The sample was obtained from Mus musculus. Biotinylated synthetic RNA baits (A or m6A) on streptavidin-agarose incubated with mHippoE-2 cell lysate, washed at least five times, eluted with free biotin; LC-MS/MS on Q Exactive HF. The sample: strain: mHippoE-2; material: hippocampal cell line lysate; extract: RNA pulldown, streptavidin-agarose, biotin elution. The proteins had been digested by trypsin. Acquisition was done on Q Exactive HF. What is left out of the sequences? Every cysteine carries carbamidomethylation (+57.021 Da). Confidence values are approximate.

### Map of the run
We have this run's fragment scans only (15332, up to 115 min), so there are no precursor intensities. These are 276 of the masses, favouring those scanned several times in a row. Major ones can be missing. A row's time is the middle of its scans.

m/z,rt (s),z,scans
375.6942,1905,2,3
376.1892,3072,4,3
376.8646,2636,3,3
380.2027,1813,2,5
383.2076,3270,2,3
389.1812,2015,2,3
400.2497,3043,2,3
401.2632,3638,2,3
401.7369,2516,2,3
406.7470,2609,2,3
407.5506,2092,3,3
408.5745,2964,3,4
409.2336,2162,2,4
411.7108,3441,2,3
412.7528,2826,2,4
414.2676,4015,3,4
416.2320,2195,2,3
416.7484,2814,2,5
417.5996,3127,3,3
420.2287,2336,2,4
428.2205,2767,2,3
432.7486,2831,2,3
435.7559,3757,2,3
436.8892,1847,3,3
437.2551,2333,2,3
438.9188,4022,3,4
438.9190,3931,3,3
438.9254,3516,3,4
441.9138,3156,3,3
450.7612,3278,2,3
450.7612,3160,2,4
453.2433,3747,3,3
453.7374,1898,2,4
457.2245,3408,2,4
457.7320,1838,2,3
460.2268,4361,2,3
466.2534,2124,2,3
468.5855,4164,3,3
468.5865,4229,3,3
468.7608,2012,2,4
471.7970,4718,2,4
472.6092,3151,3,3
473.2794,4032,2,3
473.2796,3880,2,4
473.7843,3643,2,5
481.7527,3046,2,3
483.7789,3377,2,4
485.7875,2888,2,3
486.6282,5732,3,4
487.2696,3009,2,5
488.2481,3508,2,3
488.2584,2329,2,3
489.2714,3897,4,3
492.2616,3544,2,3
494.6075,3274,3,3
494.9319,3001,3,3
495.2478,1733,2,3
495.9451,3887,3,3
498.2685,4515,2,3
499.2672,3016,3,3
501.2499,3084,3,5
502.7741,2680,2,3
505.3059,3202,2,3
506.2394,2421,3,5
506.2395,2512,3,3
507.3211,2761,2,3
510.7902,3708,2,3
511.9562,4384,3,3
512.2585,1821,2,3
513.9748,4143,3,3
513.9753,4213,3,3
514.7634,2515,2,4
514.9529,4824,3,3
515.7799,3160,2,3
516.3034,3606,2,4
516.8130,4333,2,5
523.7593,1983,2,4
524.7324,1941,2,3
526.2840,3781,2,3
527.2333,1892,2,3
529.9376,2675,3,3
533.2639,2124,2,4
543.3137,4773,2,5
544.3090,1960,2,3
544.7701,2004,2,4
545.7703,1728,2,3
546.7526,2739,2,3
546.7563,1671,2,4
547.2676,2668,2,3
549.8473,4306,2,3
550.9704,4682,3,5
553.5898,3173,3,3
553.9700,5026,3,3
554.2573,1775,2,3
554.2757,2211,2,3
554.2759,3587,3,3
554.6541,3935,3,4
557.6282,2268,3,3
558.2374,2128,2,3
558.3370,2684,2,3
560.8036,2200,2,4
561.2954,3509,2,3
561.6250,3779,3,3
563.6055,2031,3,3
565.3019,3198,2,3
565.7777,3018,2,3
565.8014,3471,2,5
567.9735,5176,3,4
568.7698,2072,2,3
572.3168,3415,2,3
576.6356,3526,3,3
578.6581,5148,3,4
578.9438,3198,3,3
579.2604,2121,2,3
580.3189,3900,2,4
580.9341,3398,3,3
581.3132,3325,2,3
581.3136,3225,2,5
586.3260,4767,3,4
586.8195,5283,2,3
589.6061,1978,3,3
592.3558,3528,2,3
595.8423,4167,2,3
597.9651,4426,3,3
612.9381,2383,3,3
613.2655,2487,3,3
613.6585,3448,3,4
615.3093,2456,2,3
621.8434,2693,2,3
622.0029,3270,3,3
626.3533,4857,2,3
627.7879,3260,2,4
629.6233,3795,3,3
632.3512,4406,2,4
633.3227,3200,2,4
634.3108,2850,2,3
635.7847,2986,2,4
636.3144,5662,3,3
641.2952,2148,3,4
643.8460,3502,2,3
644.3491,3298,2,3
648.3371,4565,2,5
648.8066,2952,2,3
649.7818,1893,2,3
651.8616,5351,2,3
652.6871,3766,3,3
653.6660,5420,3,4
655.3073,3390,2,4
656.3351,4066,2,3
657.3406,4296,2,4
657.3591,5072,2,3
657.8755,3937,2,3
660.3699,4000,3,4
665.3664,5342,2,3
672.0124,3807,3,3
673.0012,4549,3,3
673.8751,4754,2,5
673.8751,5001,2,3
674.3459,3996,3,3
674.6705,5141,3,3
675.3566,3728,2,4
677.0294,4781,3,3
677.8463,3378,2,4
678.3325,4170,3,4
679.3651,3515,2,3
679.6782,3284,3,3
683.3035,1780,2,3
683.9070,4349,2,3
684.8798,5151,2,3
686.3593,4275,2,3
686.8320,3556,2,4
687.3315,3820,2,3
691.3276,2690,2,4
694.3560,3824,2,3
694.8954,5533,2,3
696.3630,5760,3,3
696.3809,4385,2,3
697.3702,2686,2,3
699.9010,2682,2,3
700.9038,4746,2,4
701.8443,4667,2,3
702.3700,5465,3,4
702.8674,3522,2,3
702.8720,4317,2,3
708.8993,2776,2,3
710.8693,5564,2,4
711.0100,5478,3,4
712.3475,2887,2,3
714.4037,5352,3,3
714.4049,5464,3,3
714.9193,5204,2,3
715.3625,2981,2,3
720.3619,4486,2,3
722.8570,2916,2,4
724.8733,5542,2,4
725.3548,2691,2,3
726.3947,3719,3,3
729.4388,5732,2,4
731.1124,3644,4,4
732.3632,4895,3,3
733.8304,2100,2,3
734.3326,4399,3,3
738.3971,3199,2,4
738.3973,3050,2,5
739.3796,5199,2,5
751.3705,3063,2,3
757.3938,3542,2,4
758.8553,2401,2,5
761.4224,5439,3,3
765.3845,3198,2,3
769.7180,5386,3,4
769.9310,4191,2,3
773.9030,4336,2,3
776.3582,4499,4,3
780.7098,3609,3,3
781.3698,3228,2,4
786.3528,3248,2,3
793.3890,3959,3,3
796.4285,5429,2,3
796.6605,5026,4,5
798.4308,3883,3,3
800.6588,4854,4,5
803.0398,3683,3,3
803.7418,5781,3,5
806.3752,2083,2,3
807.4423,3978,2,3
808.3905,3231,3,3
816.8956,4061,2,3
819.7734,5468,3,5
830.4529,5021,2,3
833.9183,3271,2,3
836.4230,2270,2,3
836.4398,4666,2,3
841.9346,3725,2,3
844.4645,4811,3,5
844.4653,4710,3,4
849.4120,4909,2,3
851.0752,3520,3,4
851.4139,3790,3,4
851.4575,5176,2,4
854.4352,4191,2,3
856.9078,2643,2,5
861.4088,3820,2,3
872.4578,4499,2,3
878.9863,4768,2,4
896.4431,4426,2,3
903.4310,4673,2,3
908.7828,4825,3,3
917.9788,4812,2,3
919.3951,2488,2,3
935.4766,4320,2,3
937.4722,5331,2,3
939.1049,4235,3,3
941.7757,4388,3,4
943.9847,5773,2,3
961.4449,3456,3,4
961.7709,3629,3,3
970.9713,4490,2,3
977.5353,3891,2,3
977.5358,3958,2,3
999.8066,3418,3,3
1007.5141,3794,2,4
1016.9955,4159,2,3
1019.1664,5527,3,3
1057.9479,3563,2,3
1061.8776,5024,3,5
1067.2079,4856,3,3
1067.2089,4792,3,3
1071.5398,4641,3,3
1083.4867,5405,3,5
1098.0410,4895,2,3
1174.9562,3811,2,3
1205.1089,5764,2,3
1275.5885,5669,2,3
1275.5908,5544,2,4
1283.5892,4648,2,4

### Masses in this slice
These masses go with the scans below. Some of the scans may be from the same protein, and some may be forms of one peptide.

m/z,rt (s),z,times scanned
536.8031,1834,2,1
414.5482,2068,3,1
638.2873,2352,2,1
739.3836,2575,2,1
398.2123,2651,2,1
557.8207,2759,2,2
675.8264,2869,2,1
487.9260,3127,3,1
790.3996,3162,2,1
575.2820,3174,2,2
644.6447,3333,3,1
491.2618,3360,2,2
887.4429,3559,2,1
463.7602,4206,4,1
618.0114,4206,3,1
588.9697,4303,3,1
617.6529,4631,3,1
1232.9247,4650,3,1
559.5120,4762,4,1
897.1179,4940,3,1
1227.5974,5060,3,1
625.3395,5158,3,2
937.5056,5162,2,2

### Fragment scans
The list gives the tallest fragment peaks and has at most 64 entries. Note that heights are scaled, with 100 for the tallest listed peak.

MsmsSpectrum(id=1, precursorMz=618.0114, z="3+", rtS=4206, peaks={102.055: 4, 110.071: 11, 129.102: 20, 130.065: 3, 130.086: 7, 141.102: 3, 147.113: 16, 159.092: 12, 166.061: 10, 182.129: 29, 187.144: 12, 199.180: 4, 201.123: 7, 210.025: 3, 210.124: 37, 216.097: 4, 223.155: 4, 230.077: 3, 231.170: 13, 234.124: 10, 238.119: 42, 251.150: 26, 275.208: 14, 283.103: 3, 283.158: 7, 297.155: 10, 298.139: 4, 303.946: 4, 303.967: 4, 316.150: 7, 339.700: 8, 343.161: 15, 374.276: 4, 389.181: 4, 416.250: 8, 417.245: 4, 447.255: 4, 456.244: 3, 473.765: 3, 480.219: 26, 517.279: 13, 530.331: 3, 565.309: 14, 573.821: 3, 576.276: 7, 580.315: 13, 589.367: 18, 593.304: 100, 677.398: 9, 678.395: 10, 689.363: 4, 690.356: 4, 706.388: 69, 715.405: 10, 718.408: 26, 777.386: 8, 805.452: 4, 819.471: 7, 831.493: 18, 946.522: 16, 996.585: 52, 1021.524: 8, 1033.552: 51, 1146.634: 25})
Possible peptides:
1) LHDNLIISDLENTVKK (confidence 99%)
Source protein: Cytospin-A (Specc1l, Q2KN98)
Labelled peaks:
147.113 → y1
275.208 → y2
374.276 → y3
589.367 → y5
718.408 → y6
831.493 → y7
416.250 → y7^2+
946.522 → y8
473.765 → y8^2+
1033.552 → y9
517.279 → y9^2+
1146.634 → y10
573.821 → y10^2+
580.315 → y15^3+
251.150 → b2
480.219 → b4
593.304 → b5
297.155 → b5^2+
706.388 → b6
819.471 → b7
1021.524 → b9
129.102 → y1-18
130.086 → y1-17
565.309 → y10-17^2+
678.395 → y12-17^2+
576.276 → b5-17
223.155 → a2
201.123 → internal IS
216.097 → internal NT
230.077 → internal DN
298.139 → internal ISD-18
316.150 → internal ISD
343.161 → internal DNL
456.244 → internal DNLI
102.055 → imm(E)
110.071 → imm(H)

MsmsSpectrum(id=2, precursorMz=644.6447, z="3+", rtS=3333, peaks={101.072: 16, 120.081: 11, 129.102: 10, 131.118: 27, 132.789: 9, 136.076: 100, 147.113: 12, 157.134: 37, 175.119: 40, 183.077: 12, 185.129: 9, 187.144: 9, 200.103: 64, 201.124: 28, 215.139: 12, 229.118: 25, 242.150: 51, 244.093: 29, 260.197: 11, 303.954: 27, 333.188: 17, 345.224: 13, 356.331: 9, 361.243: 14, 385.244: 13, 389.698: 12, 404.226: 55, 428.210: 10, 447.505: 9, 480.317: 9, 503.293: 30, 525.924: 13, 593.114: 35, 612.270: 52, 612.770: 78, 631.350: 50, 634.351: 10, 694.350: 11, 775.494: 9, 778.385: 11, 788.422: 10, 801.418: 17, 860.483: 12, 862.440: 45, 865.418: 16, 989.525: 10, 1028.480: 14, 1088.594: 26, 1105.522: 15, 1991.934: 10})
Possible peptides:
1) LQYVEDGVYSM(ox)QVASAR (confidence 99%)
Source protein: Cytoskeleton-associated protein 4 (Ckap4, Q8BMK4)
Labelled peaks:
175.119 → y1
333.188 → y3
404.226 → y4
503.293 → y5
631.350 → y6
778.385 → y7
389.698 → y7^2+
865.418 → y8
1028.480 → y9
242.150 → b2
801.418 → y8-64
101.072 → imm(Q)
136.076 → imm(Y)

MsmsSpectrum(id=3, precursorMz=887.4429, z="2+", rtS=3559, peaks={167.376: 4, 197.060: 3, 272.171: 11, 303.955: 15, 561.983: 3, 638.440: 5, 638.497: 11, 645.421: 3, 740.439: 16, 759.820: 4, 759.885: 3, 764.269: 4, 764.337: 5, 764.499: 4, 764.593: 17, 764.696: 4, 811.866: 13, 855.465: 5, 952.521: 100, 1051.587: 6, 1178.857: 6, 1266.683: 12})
Possible peptides:
1) SFDSASQVPN(deam)AAAAAIPR (confidence 90%)
Source protein: Cytospin-A (Specc1l, Q2KN98)
Labelled peaks:
272.171 → y2
740.439 → y8
855.465 → y9
952.521 → y10
1051.587 → y11
1266.683 → y13

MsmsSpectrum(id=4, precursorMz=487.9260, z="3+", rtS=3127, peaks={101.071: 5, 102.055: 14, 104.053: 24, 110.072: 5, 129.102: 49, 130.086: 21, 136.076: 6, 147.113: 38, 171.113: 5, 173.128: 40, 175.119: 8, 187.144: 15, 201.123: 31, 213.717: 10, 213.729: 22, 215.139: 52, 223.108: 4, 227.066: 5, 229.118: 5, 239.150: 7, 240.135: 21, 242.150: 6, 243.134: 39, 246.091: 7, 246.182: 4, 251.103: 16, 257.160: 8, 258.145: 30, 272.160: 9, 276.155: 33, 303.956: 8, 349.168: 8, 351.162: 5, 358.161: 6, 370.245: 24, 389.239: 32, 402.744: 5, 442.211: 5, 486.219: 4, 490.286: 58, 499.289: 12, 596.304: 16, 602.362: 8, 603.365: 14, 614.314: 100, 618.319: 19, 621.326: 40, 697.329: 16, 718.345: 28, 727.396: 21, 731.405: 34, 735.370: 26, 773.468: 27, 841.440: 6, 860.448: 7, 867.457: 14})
Possible peptides:
1) KQIEDLNMTLEK (confidence 99%)
Source protein: Cytospin-A (Specc1l, Q2KN98)
Labelled peaks:
147.113 → y1
276.155 → y2
389.239 → y3
490.286 → y4
621.326 → y5
735.370 → y6
257.160 → b2
370.245 → b3
499.289 → b4
614.314 → b5
727.396 → b6
841.440 → b7
129.102 → y1-18
130.086 → y1-17
258.145 → y2-18
718.345 → y6-17
239.150 → b2-18
240.135 → b2-17
596.304 → b5-18
187.144 → internal TL-28
201.123 → internal DL-28
215.139 → internal TL
229.118 → internal DL
242.150 → internal QI
243.134 → internal IE
246.091 → internal NM
358.161 → internal IED
486.219 → internal QIED
101.071 → imm(Q)
102.055 → imm(E)
104.053 → imm(M)

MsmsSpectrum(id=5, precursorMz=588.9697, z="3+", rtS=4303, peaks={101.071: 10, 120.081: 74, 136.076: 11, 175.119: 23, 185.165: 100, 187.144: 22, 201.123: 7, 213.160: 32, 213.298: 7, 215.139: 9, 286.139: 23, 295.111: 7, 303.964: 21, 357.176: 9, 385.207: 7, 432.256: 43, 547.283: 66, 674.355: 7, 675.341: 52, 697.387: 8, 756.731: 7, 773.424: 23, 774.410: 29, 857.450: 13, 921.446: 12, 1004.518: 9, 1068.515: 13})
Possible peptides: unassigned

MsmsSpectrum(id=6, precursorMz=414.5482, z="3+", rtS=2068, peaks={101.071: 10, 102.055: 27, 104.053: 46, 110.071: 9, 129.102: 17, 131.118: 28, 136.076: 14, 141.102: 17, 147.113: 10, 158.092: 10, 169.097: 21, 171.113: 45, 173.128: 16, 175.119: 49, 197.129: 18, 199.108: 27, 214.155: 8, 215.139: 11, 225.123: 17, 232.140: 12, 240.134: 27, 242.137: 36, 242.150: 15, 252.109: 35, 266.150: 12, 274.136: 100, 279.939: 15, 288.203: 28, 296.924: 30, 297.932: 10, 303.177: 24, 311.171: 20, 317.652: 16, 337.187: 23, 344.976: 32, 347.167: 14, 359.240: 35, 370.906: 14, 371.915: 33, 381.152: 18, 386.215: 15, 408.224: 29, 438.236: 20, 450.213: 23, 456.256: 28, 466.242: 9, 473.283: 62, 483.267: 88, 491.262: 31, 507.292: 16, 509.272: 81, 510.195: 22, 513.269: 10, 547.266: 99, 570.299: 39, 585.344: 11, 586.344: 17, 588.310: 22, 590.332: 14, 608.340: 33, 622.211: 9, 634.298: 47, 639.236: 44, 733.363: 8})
Possible peptides:
1) TPPAAAVSPM(ox)QR (confidence 99%)
Source protein: Cytospin-A (Specc1l, Q2KN98)
Labelled peaks:
175.119 → y1
303.177 → y2
450.213 → y3
547.266 → y4
274.136 → y4^2+
634.298 → y5
317.652 → y5^2+
733.363 → y6
199.108 → b2
438.236 → b5
509.272 → b6
608.340 → b7
158.092 → y1-17
386.215 → y3-64
483.267 → y4-64
242.137 → y4-64^2+
570.299 → y5-64
491.262 → b6-18
590.332 → b7-18
171.113 → a2
240.134 → internal PAA
242.150 → internal AAV
266.150 → internal PPA
311.171 → internal PAAA
337.187 → internal PPAA
408.224 → internal PPAAA
507.292 → internal PPAAAV
101.071 → imm(Q)
104.053 → imm(M)
Likely co-fragmented peptide: NHEEEMNALR (3+, m/z 414.86): b2 252.109, y2 288.203, y3 359.240, b3 381.152, y4 473.283, b4 510.195, b5 639.236

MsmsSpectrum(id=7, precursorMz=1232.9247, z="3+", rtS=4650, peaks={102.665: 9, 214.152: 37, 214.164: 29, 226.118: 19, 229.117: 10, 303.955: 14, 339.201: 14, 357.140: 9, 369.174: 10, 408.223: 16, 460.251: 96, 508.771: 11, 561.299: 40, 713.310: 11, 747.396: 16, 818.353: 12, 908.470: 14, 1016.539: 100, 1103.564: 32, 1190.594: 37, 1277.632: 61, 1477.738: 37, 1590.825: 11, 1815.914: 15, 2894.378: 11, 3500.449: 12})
Possible peptides:
1) DISASEGASPASLM(ox)AMGTTSPQLSLSSSPTASVTPSTR (confidence 60%)
2) DISASEGASPASLMAM(ox)GTTSPQLSLSSSPTASVTPSTR (confidence 30%)
Source protein: Cytospin-A (Specc1l, Q2KN98)
Labelled peaks (top candidate):
460.251 → y4
561.299 → y5
747.396 → y7
1016.539 → y10
508.771 → y10^2+
1103.564 → y11
1190.594 → y12
1277.632 → y13
1477.738 → y15
1590.825 → y16
1815.914 → y18
908.470 → y18^2+
229.117 → b2
818.353 → b9
369.174 → b4-18
713.310 → b8-18
226.118 → internal PQ
339.201 → internal PQL

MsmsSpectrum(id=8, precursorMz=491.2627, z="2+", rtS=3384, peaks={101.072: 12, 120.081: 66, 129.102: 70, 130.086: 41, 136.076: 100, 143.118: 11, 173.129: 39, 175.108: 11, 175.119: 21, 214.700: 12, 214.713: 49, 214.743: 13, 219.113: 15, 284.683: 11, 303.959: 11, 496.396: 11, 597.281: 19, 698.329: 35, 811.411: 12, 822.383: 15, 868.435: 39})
Possible peptides:
1) LGLTVCYR (confidence 99%)
Source protein: E3 ubiquitin-protein ligase PDZRN3 (Pdzrn3, Q69ZS0)
Labelled peaks:
175.119 → y1
597.281 → y4
698.329 → y5
811.411 → y6
868.435 → y7
143.118 → a2
136.076 → imm(Y)

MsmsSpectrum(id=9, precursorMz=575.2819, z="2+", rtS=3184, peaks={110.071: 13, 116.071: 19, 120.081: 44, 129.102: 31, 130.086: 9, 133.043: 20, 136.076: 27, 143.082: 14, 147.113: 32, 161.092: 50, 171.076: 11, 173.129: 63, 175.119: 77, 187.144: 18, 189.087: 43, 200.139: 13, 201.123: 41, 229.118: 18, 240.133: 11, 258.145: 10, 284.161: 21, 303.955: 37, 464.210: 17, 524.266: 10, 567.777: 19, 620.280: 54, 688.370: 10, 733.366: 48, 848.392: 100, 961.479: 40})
Possible peptides:
1) STLDINEMAR (confidence 99%)
Source protein: Cytospin-A (Specc1l, Q2KN98)
Labelled peaks:
175.119 → y1
620.280 → y5
733.366 → y6
848.392 → y7
961.479 → y8
189.087 → b2
171.076 → b2-18
284.161 → b3-18
161.092 → a2
201.123 → internal LD-28
229.118 → internal LD

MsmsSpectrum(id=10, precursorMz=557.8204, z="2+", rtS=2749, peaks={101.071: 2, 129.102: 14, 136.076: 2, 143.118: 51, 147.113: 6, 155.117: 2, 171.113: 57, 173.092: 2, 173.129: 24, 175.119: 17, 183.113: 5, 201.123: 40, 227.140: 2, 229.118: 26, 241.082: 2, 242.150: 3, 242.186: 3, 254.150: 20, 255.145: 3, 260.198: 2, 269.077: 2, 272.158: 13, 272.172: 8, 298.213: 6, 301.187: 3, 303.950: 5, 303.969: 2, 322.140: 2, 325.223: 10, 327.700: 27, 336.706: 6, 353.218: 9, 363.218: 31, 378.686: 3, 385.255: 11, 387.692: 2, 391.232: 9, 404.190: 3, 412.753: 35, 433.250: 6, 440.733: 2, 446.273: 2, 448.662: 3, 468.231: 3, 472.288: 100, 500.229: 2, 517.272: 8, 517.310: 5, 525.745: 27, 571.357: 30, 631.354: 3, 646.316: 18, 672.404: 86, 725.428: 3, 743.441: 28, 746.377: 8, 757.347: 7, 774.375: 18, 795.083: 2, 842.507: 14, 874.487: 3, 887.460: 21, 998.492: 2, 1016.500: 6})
Possible peptides: none found
Seems to contain ions of: VELQELNDR (2+, m/z 558.29): y1 175.119, b2 229.118, y3 404.190, y4 517.272, y5 646.316, y6 774.375, y7 887.460, y8 1016.500

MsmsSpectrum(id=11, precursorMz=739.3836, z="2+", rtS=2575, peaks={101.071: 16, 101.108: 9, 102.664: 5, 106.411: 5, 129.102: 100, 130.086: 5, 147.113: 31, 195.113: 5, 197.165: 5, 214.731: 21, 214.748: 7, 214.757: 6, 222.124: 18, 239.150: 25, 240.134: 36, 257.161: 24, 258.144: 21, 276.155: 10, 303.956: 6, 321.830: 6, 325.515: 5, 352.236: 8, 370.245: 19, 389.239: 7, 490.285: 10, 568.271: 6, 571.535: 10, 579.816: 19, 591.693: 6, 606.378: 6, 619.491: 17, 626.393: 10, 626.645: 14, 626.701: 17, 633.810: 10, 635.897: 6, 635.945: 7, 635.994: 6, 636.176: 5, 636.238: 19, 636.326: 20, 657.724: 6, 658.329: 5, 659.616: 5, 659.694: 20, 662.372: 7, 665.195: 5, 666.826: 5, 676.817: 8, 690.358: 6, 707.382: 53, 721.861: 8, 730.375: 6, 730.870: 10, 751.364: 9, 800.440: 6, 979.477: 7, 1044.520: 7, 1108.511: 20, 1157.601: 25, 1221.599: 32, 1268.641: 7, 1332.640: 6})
Compared with scan 4, the neutral mass is about 16.00 Da heavier. The peaks in common include that scan's b2, b3, y1, y2, y3 and y4. Moved by the same mass: that scan's y6 to 751.364.
Possible peptides:
1) KQIEDLNM(ox)TLEK (confidence 99%)
Source protein: Cytospin-A (Specc1l, Q2KN98)
Labelled peaks:
147.113 → y1
276.155 → y2
389.239 → y3
490.285 → y4
751.364 → y6
979.477 → y8
1108.511 → y9
1221.599 → y10
257.161 → b2
370.245 → b3
129.102 → y1-18
130.086 → y1-17
258.144 → y2-18
1044.520 → y9-64
1157.601 → y10-64
1332.640 → y11-17
666.826 → y11-17^2+
239.150 → b2-18
240.134 → b2-17
352.236 → b3-18
101.108 → a1
707.382 → precursor-64^2+
730.375 → precursor-18^2+
730.870 → precursor-17^2+
101.071 → imm(Q)

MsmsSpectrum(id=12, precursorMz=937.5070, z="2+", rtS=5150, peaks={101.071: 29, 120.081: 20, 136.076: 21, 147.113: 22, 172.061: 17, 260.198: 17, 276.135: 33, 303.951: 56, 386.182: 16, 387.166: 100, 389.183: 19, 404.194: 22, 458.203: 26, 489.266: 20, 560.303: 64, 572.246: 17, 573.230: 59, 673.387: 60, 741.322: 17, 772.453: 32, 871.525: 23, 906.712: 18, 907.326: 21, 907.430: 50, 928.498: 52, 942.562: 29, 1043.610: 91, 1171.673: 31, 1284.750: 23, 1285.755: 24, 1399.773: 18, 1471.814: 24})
Possible peptides:
1) QFQADLQTAVVIANDIK (confidence 99%)
Source protein: Cytospin-A (Specc1l, Q2KN98)
Labelled peaks:
147.113 → y1
260.198 → y2
489.266 → y4
560.303 → y5
673.387 → y6
772.453 → y7
871.525 → y8
942.562 → y9
1043.610 → y10
1171.673 → y11
1284.750 → y12
1399.773 → y13
276.135 → b2
404.194 → b3
386.182 → b3-18
387.166 → b3-17
458.203 → b4-17
572.246 → b5-18
573.230 → b5-17
101.071 → a1
928.498 → precursor-18^2+
120.081 → imm(F)
1285.755 → y12 M+1

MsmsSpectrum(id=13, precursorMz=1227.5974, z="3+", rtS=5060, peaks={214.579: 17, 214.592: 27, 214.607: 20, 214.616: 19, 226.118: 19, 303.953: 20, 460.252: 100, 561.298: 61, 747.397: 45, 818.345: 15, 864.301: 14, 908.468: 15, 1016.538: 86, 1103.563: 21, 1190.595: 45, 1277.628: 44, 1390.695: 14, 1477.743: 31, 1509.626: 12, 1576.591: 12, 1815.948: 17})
Possible peptides:
1) DISASEGASPASLMAMGTTSPQLSLSSSPTASVTPSTR (confidence 90%)
Source protein: Cytospin-A (Specc1l, Q2KN98)
Labelled peaks:
460.252 → y4
561.298 → y5
747.397 → y7
1016.538 → y10
1103.563 → y11
1190.595 → y12
1277.628 → y13
1390.695 → y14
1477.743 → y15
1815.948 → y18
908.468 → y18^2+
818.345 → b9
226.118 → internal PQ

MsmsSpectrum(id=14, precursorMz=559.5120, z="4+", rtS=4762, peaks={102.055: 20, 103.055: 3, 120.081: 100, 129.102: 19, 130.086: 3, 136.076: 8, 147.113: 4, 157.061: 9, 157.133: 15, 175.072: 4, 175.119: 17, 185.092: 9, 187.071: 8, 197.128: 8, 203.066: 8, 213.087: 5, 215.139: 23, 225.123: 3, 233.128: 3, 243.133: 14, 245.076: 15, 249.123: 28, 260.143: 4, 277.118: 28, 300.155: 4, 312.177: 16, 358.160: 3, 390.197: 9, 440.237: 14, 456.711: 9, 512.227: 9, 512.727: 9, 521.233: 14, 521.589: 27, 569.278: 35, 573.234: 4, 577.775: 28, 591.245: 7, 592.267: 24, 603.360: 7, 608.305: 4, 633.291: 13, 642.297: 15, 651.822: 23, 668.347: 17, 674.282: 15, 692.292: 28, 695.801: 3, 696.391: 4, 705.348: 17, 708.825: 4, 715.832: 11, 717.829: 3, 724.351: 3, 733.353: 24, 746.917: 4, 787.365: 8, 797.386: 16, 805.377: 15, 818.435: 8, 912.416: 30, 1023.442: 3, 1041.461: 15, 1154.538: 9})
Possible peptides:
1) SDMKETIFELEDEVEQHR (confidence 99%)
Source protein: Cytospin-A (Specc1l, Q2KN98)
Labelled peaks:
175.119 → y1
312.177 → y2
440.237 → y3
569.278 → y4
668.347 → y5
797.386 → y6
912.416 → y7
456.711 → y7^2+
1041.461 → y8
521.233 → y8^2+
1154.538 → y9
577.775 → y9^2+
642.297 → y10^2+
715.832 → y11^2+
203.066 → b2
591.245 → b5
692.292 → b6
805.377 → b7
390.197 → y6-18^2+
1023.442 → y8-18
512.227 → y8-18^2+
633.291 → y10-18^2+
573.234 → b5-18
674.282 → b6-18
787.365 → b7-18
175.072 → a2
197.128 → internal TI-18
215.139 → internal TI
225.123 → internal EL-18
243.133 → internal EL
245.076 → internal ED
249.123 → internal FE-28
260.143 → internal MK
277.118 → internal FE
358.160 → internal LED
102.055 → imm(E)
120.081 → imm(F)
512.727 → y8-18^2+ M+1

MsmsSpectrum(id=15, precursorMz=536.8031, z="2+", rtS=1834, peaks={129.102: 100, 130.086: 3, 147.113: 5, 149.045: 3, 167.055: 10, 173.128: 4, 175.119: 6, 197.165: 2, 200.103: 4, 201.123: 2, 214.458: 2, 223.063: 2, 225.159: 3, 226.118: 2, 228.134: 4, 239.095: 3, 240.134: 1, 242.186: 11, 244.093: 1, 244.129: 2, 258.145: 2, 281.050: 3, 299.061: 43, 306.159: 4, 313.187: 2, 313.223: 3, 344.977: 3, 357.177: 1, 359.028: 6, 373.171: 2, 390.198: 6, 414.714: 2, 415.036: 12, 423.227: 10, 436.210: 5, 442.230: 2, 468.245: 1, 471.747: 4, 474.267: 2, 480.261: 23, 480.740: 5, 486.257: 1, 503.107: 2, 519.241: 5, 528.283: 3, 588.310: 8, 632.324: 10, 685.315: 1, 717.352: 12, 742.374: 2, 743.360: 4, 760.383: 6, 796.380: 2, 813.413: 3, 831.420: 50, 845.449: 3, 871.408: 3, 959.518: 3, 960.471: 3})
Possible peptides:
1) LKAQLENEK (confidence 99%)
Source protein: Cytospin-A (Specc1l, Q2KN98)
Labelled peaks:
147.113 → y1
390.198 → y3
519.241 → y4
632.324 → y5
760.383 → y6
831.420 → y7
959.518 → y8
480.261 → y8^2+
242.186 → b2
313.223 → b3
129.102 → y1-18
130.086 → y1-17
258.145 → y2-18
373.171 → y3-17
742.374 → y6-18
743.360 → y6-17
813.413 → y7-18
471.747 → y8-17^2+
225.159 → b2-17
313.187 → internal AQL
357.177 → internal LEN
442.230 → internal AQLE
Likely co-fragmented peptide: LDKENAIDR (2+, m/z 537.28): y1 175.119, y4 474.267, b4 486.257, y5 588.310, y6 717.352, y7 845.449, y8 960.471

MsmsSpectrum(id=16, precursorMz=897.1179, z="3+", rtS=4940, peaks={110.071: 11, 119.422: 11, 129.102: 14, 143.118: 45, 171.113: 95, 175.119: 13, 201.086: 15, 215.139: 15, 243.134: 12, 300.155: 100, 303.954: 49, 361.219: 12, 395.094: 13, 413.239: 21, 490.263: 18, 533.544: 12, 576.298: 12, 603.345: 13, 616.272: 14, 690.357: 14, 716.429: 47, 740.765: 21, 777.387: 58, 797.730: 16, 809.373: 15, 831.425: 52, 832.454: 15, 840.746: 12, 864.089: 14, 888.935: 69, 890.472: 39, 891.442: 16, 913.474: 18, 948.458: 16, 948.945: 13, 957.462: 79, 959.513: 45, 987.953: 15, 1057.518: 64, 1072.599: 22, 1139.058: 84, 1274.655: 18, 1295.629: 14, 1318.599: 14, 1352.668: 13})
Possible peptides:
1) VAELYSIHN(deam)SGDKSDIQDLLESVR (confidence 98%)
Source protein: Cytospin-A (Specc1l, Q2KN98)
Labelled peaks:
175.119 → y1
361.219 → y3
490.263 → y4
603.345 → y5
716.429 → y6
959.513 → y8
1072.599 → y9
1274.655 → y11
831.425 → y15^2+
888.935 → y16^2+
957.462 → y17^2+
1057.518 → y19^2+
1139.058 → y20^2+
1295.629 → y23^2+
864.089 → y23^3+
171.113 → b2
300.155 → b3
413.239 → b4
576.298 → b5
913.474 → b8
809.373 → b15^2+
948.458 → y17-18^2+
948.945 → y17-17^2+
143.118 → a2
891.442 → precursor-17^3+
201.086 → internal AE
215.139 → internal EL-28
243.134 → internal EL
110.071 → imm(H)

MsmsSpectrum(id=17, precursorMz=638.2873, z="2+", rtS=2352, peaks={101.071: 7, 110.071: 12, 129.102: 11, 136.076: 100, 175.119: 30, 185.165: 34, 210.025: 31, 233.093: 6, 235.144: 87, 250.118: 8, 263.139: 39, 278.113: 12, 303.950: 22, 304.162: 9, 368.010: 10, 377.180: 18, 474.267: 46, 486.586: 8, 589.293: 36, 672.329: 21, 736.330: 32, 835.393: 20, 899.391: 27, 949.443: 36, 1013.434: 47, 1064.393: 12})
Possible peptides:
1) VYNYM(ox)N(deam)AVER (confidence 99%)
Source protein: Cytospin-A (Specc1l, Q2KN98)
Labelled peaks:
175.119 → y1
304.162 → y2
474.267 → y4
589.293 → y5
736.330 → y6
899.391 → y7
1013.434 → y8
263.139 → b2
377.180 → b3
672.329 → y6-64
835.393 → y7-64
949.443 → y8-64
235.144 → a2
250.118 → internal YN-28
278.113 → internal YN
136.076 → imm(Y)

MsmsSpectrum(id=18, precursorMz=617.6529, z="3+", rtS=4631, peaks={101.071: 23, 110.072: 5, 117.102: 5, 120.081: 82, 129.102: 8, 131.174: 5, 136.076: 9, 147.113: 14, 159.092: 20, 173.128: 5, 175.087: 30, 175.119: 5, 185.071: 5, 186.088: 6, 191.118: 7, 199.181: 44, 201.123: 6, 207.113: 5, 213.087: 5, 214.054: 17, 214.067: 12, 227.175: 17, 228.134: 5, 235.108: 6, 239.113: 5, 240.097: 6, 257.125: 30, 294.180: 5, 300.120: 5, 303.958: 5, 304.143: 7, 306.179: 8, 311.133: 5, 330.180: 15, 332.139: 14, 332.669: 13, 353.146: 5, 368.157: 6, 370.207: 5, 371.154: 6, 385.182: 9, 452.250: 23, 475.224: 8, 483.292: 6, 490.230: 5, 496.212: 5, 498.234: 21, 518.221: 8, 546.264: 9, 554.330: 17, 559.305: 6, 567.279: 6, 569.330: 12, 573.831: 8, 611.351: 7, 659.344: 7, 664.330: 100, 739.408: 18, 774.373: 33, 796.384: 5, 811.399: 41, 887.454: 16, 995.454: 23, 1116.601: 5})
Possible peptides:
1) IIQQAGQVWFPDSAYK (confidence 90%)
Source protein: Acetyl-CoA carboxylase 2 (Acacb, E9Q4Z2)
Labelled peaks:
147.113 → y1
227.175 → b2
483.292 → b4
554.330 → b5
611.351 → b6
739.408 → b7
129.102 → y1-18
995.454 → y8-18
498.234 → y8-18^2+
199.181 → a2
257.125 → internal QAG
300.120 → internal PDS
370.207 → internal IQQ
371.154 → internal PDSA
385.182 → internal QQAG
101.071 → imm(Q)
120.081 → imm(F)
136.076 → imm(Y)
159.092 → imm(W)

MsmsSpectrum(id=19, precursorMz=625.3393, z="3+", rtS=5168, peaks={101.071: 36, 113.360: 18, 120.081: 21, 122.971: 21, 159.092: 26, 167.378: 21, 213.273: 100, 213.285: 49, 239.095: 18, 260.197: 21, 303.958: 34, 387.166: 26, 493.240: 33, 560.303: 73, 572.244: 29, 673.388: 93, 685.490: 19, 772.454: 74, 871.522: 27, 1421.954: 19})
Same neutral mass as scan 12, in a different charge state and at about the same time. Shared peaks include scan 12's y2, y5, y6, y7 and y8.
Possible peptides:
1) QFQADLQTAVVIANDIK (confidence 90%)
Source protein: Cytospin-A (Specc1l, Q2KN98)
Labelled peaks:
260.197 → y2
560.303 → y5
673.388 → y6
772.454 → y7
871.522 → y8
387.166 → b3-17
572.244 → b5-18
101.071 → a1
120.081 → imm(F)

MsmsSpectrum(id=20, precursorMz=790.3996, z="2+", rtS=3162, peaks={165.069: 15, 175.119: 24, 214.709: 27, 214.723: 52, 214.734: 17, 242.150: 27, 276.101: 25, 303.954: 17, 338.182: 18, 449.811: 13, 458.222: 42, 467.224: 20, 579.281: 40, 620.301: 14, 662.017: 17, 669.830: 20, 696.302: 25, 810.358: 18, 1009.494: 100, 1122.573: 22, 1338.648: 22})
Possible peptides:
1) LQDTIAKVEDEYR (confidence 99%)
Source protein: Cytospin-A (Specc1l, Q2KN98)
Labelled peaks:
175.119 → y1
338.182 → y2
467.224 → y3
810.358 → y6
1009.494 → y8
1122.573 → y9
1338.648 → y11
669.830 → y11^2+
242.150 → b2
458.222 → b4

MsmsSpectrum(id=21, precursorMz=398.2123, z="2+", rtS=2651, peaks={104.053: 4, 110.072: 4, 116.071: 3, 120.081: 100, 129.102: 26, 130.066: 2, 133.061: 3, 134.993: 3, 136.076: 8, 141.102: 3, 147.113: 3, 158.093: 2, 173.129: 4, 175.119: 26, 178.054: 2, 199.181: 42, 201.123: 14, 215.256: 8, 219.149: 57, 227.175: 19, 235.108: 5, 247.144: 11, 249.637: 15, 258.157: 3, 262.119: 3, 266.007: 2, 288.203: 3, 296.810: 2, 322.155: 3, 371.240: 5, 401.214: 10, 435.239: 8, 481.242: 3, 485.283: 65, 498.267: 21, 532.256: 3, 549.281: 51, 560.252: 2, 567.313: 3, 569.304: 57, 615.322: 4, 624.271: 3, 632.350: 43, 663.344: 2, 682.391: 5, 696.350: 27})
Possible peptides: not identified

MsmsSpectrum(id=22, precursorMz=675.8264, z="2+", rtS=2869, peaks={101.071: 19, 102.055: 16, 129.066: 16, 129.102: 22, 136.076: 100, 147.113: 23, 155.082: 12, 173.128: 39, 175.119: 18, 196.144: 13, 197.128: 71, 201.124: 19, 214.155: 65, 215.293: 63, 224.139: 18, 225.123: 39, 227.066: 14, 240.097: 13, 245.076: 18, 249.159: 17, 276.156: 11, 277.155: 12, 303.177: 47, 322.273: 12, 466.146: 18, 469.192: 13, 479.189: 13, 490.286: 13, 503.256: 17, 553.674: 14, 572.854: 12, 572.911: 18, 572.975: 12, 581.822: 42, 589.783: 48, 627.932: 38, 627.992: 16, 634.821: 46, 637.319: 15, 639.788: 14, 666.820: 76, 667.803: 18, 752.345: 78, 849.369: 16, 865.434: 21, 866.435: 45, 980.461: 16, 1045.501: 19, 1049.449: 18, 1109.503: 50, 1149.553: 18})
Compared with scan 11, this peptide measures about 127.11 Da lighter. Recurring here: scan 11's y1, y2 and y4.
Possible peptides:
1) QIEDLN(deam)M(ox)TLEK (confidence 99%)
Source protein: Cytospin-A (Specc1l, Q2KN98)
Labelled peaks:
147.113 → y1
276.156 → y2
490.286 → y4
637.319 → y5
752.345 → y6
865.434 → y7
980.461 → y8
1109.503 → y9
129.102 → y1-18
1045.501 → y9-64
224.139 → b2-18
225.123 → b2-17
469.192 → b4-17
101.071 → a1
214.155 → a2
666.820 → precursor-18^2+
102.055 → imm(E)

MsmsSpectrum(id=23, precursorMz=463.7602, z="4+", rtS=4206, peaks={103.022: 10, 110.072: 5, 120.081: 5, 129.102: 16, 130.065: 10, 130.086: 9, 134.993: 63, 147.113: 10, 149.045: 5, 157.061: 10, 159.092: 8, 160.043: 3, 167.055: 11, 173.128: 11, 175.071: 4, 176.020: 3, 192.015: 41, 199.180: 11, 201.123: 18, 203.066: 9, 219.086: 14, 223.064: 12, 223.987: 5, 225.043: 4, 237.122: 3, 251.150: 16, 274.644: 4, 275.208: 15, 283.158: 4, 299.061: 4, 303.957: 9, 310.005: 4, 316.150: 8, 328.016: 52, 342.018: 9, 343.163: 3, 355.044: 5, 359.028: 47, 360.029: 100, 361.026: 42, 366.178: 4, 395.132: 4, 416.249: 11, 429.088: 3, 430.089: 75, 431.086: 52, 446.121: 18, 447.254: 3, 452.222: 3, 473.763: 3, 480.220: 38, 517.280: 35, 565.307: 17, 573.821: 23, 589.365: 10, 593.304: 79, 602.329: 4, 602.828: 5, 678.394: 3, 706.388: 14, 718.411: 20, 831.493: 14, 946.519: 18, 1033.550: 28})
The same neutral mass as scan 1, in a different charge state and at about the same time. Recurring here: that scan's y6, y7, y7^2+, y8, y8^2+, y9, y9^2+ and y10^2+.
Possible peptides:
1) LHDNLIISDLENTVKK (confidence 99%)
Source protein: Cytospin-A (Specc1l, Q2KN98)
Labelled peaks:
147.113 → y1
275.208 → y2
589.365 → y5
718.411 → y6
831.493 → y7
416.249 → y7^2+
946.519 → y8
473.763 → y8^2+
1033.550 → y9
517.280 → y9^2+
573.821 → y10^2+
251.150 → b2
366.178 → b3
480.220 → b4
593.304 → b5
706.388 → b6
129.102 → y1-18
130.086 → y1-17
565.307 → y10-17^2+
678.394 → y12-17^2+
452.222 → a4
316.150 → internal ISD
343.163 → internal DNL
110.072 → imm(H)

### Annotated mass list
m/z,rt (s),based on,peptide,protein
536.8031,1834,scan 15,LKAQLENEK,Specc1l
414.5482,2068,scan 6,TPPAAAVSPM(ox)QR,Specc1l
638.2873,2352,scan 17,VYNYM(ox)N(deam)AVER,Specc1l
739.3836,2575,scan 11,KQIEDLNM(ox)TLEK,Specc1l
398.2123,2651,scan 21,no label,-
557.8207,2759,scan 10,no label,-
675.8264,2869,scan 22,QIEDLN(deam)M(ox)TLEK,Specc1l
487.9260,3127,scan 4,KQIEDLNMTLEK,Specc1l
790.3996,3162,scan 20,LQDTIAKVEDEYR,Specc1l
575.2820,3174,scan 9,STLDINEMAR,Specc1l
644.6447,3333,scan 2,LQYVEDGVYSM(ox)QVASAR,Ckap4
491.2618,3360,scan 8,LGLTVCYR,Pdzrn3
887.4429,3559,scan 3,SFDSASQVPN(deam)AAAAAIPR,Specc1l
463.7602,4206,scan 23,LHDNLIISDLENTVKK,Specc1l
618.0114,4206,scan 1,LHDNLIISDLENTVKK,Specc1l
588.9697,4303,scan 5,no label,-
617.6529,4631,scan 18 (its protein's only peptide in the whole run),IIQQAGQVWFPDSAYK,Acacb (rests on one peptide)
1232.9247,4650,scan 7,DISASEGASPASLM(ox)AMGTTSPQLSLSSSPTASVTPSTR (site uncertain),Specc1l
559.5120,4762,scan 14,SDMKETIFELEDEVEQHR,Specc1l
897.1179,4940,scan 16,VAELYSIHN(deam)SGDKSDIQDLLESVR,Specc1l
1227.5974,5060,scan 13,DISASEGASPASLMAMGTTSPQLSLSSSPTASVTPSTR,Specc1l
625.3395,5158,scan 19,QFQADLQTAVVIANDIK,Specc1l
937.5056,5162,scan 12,QFQADLQTAVVIANDIK,Specc1l

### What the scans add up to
- Scans 1, 3, 4, 6, 7, 9, 11, 12, 13, 14, 15, 16, 17, 19, 20, 22 and 23: 13 peptides of Cytospin-A (Specc1l, Q2KN98). These scans cover residues 580-588, 591-614, 641-653, 661-672, 685-702, 706-721, 749-765, 808-817, 848-865, 875-886, 955-992 and 1087-1096 of its 1118 residues.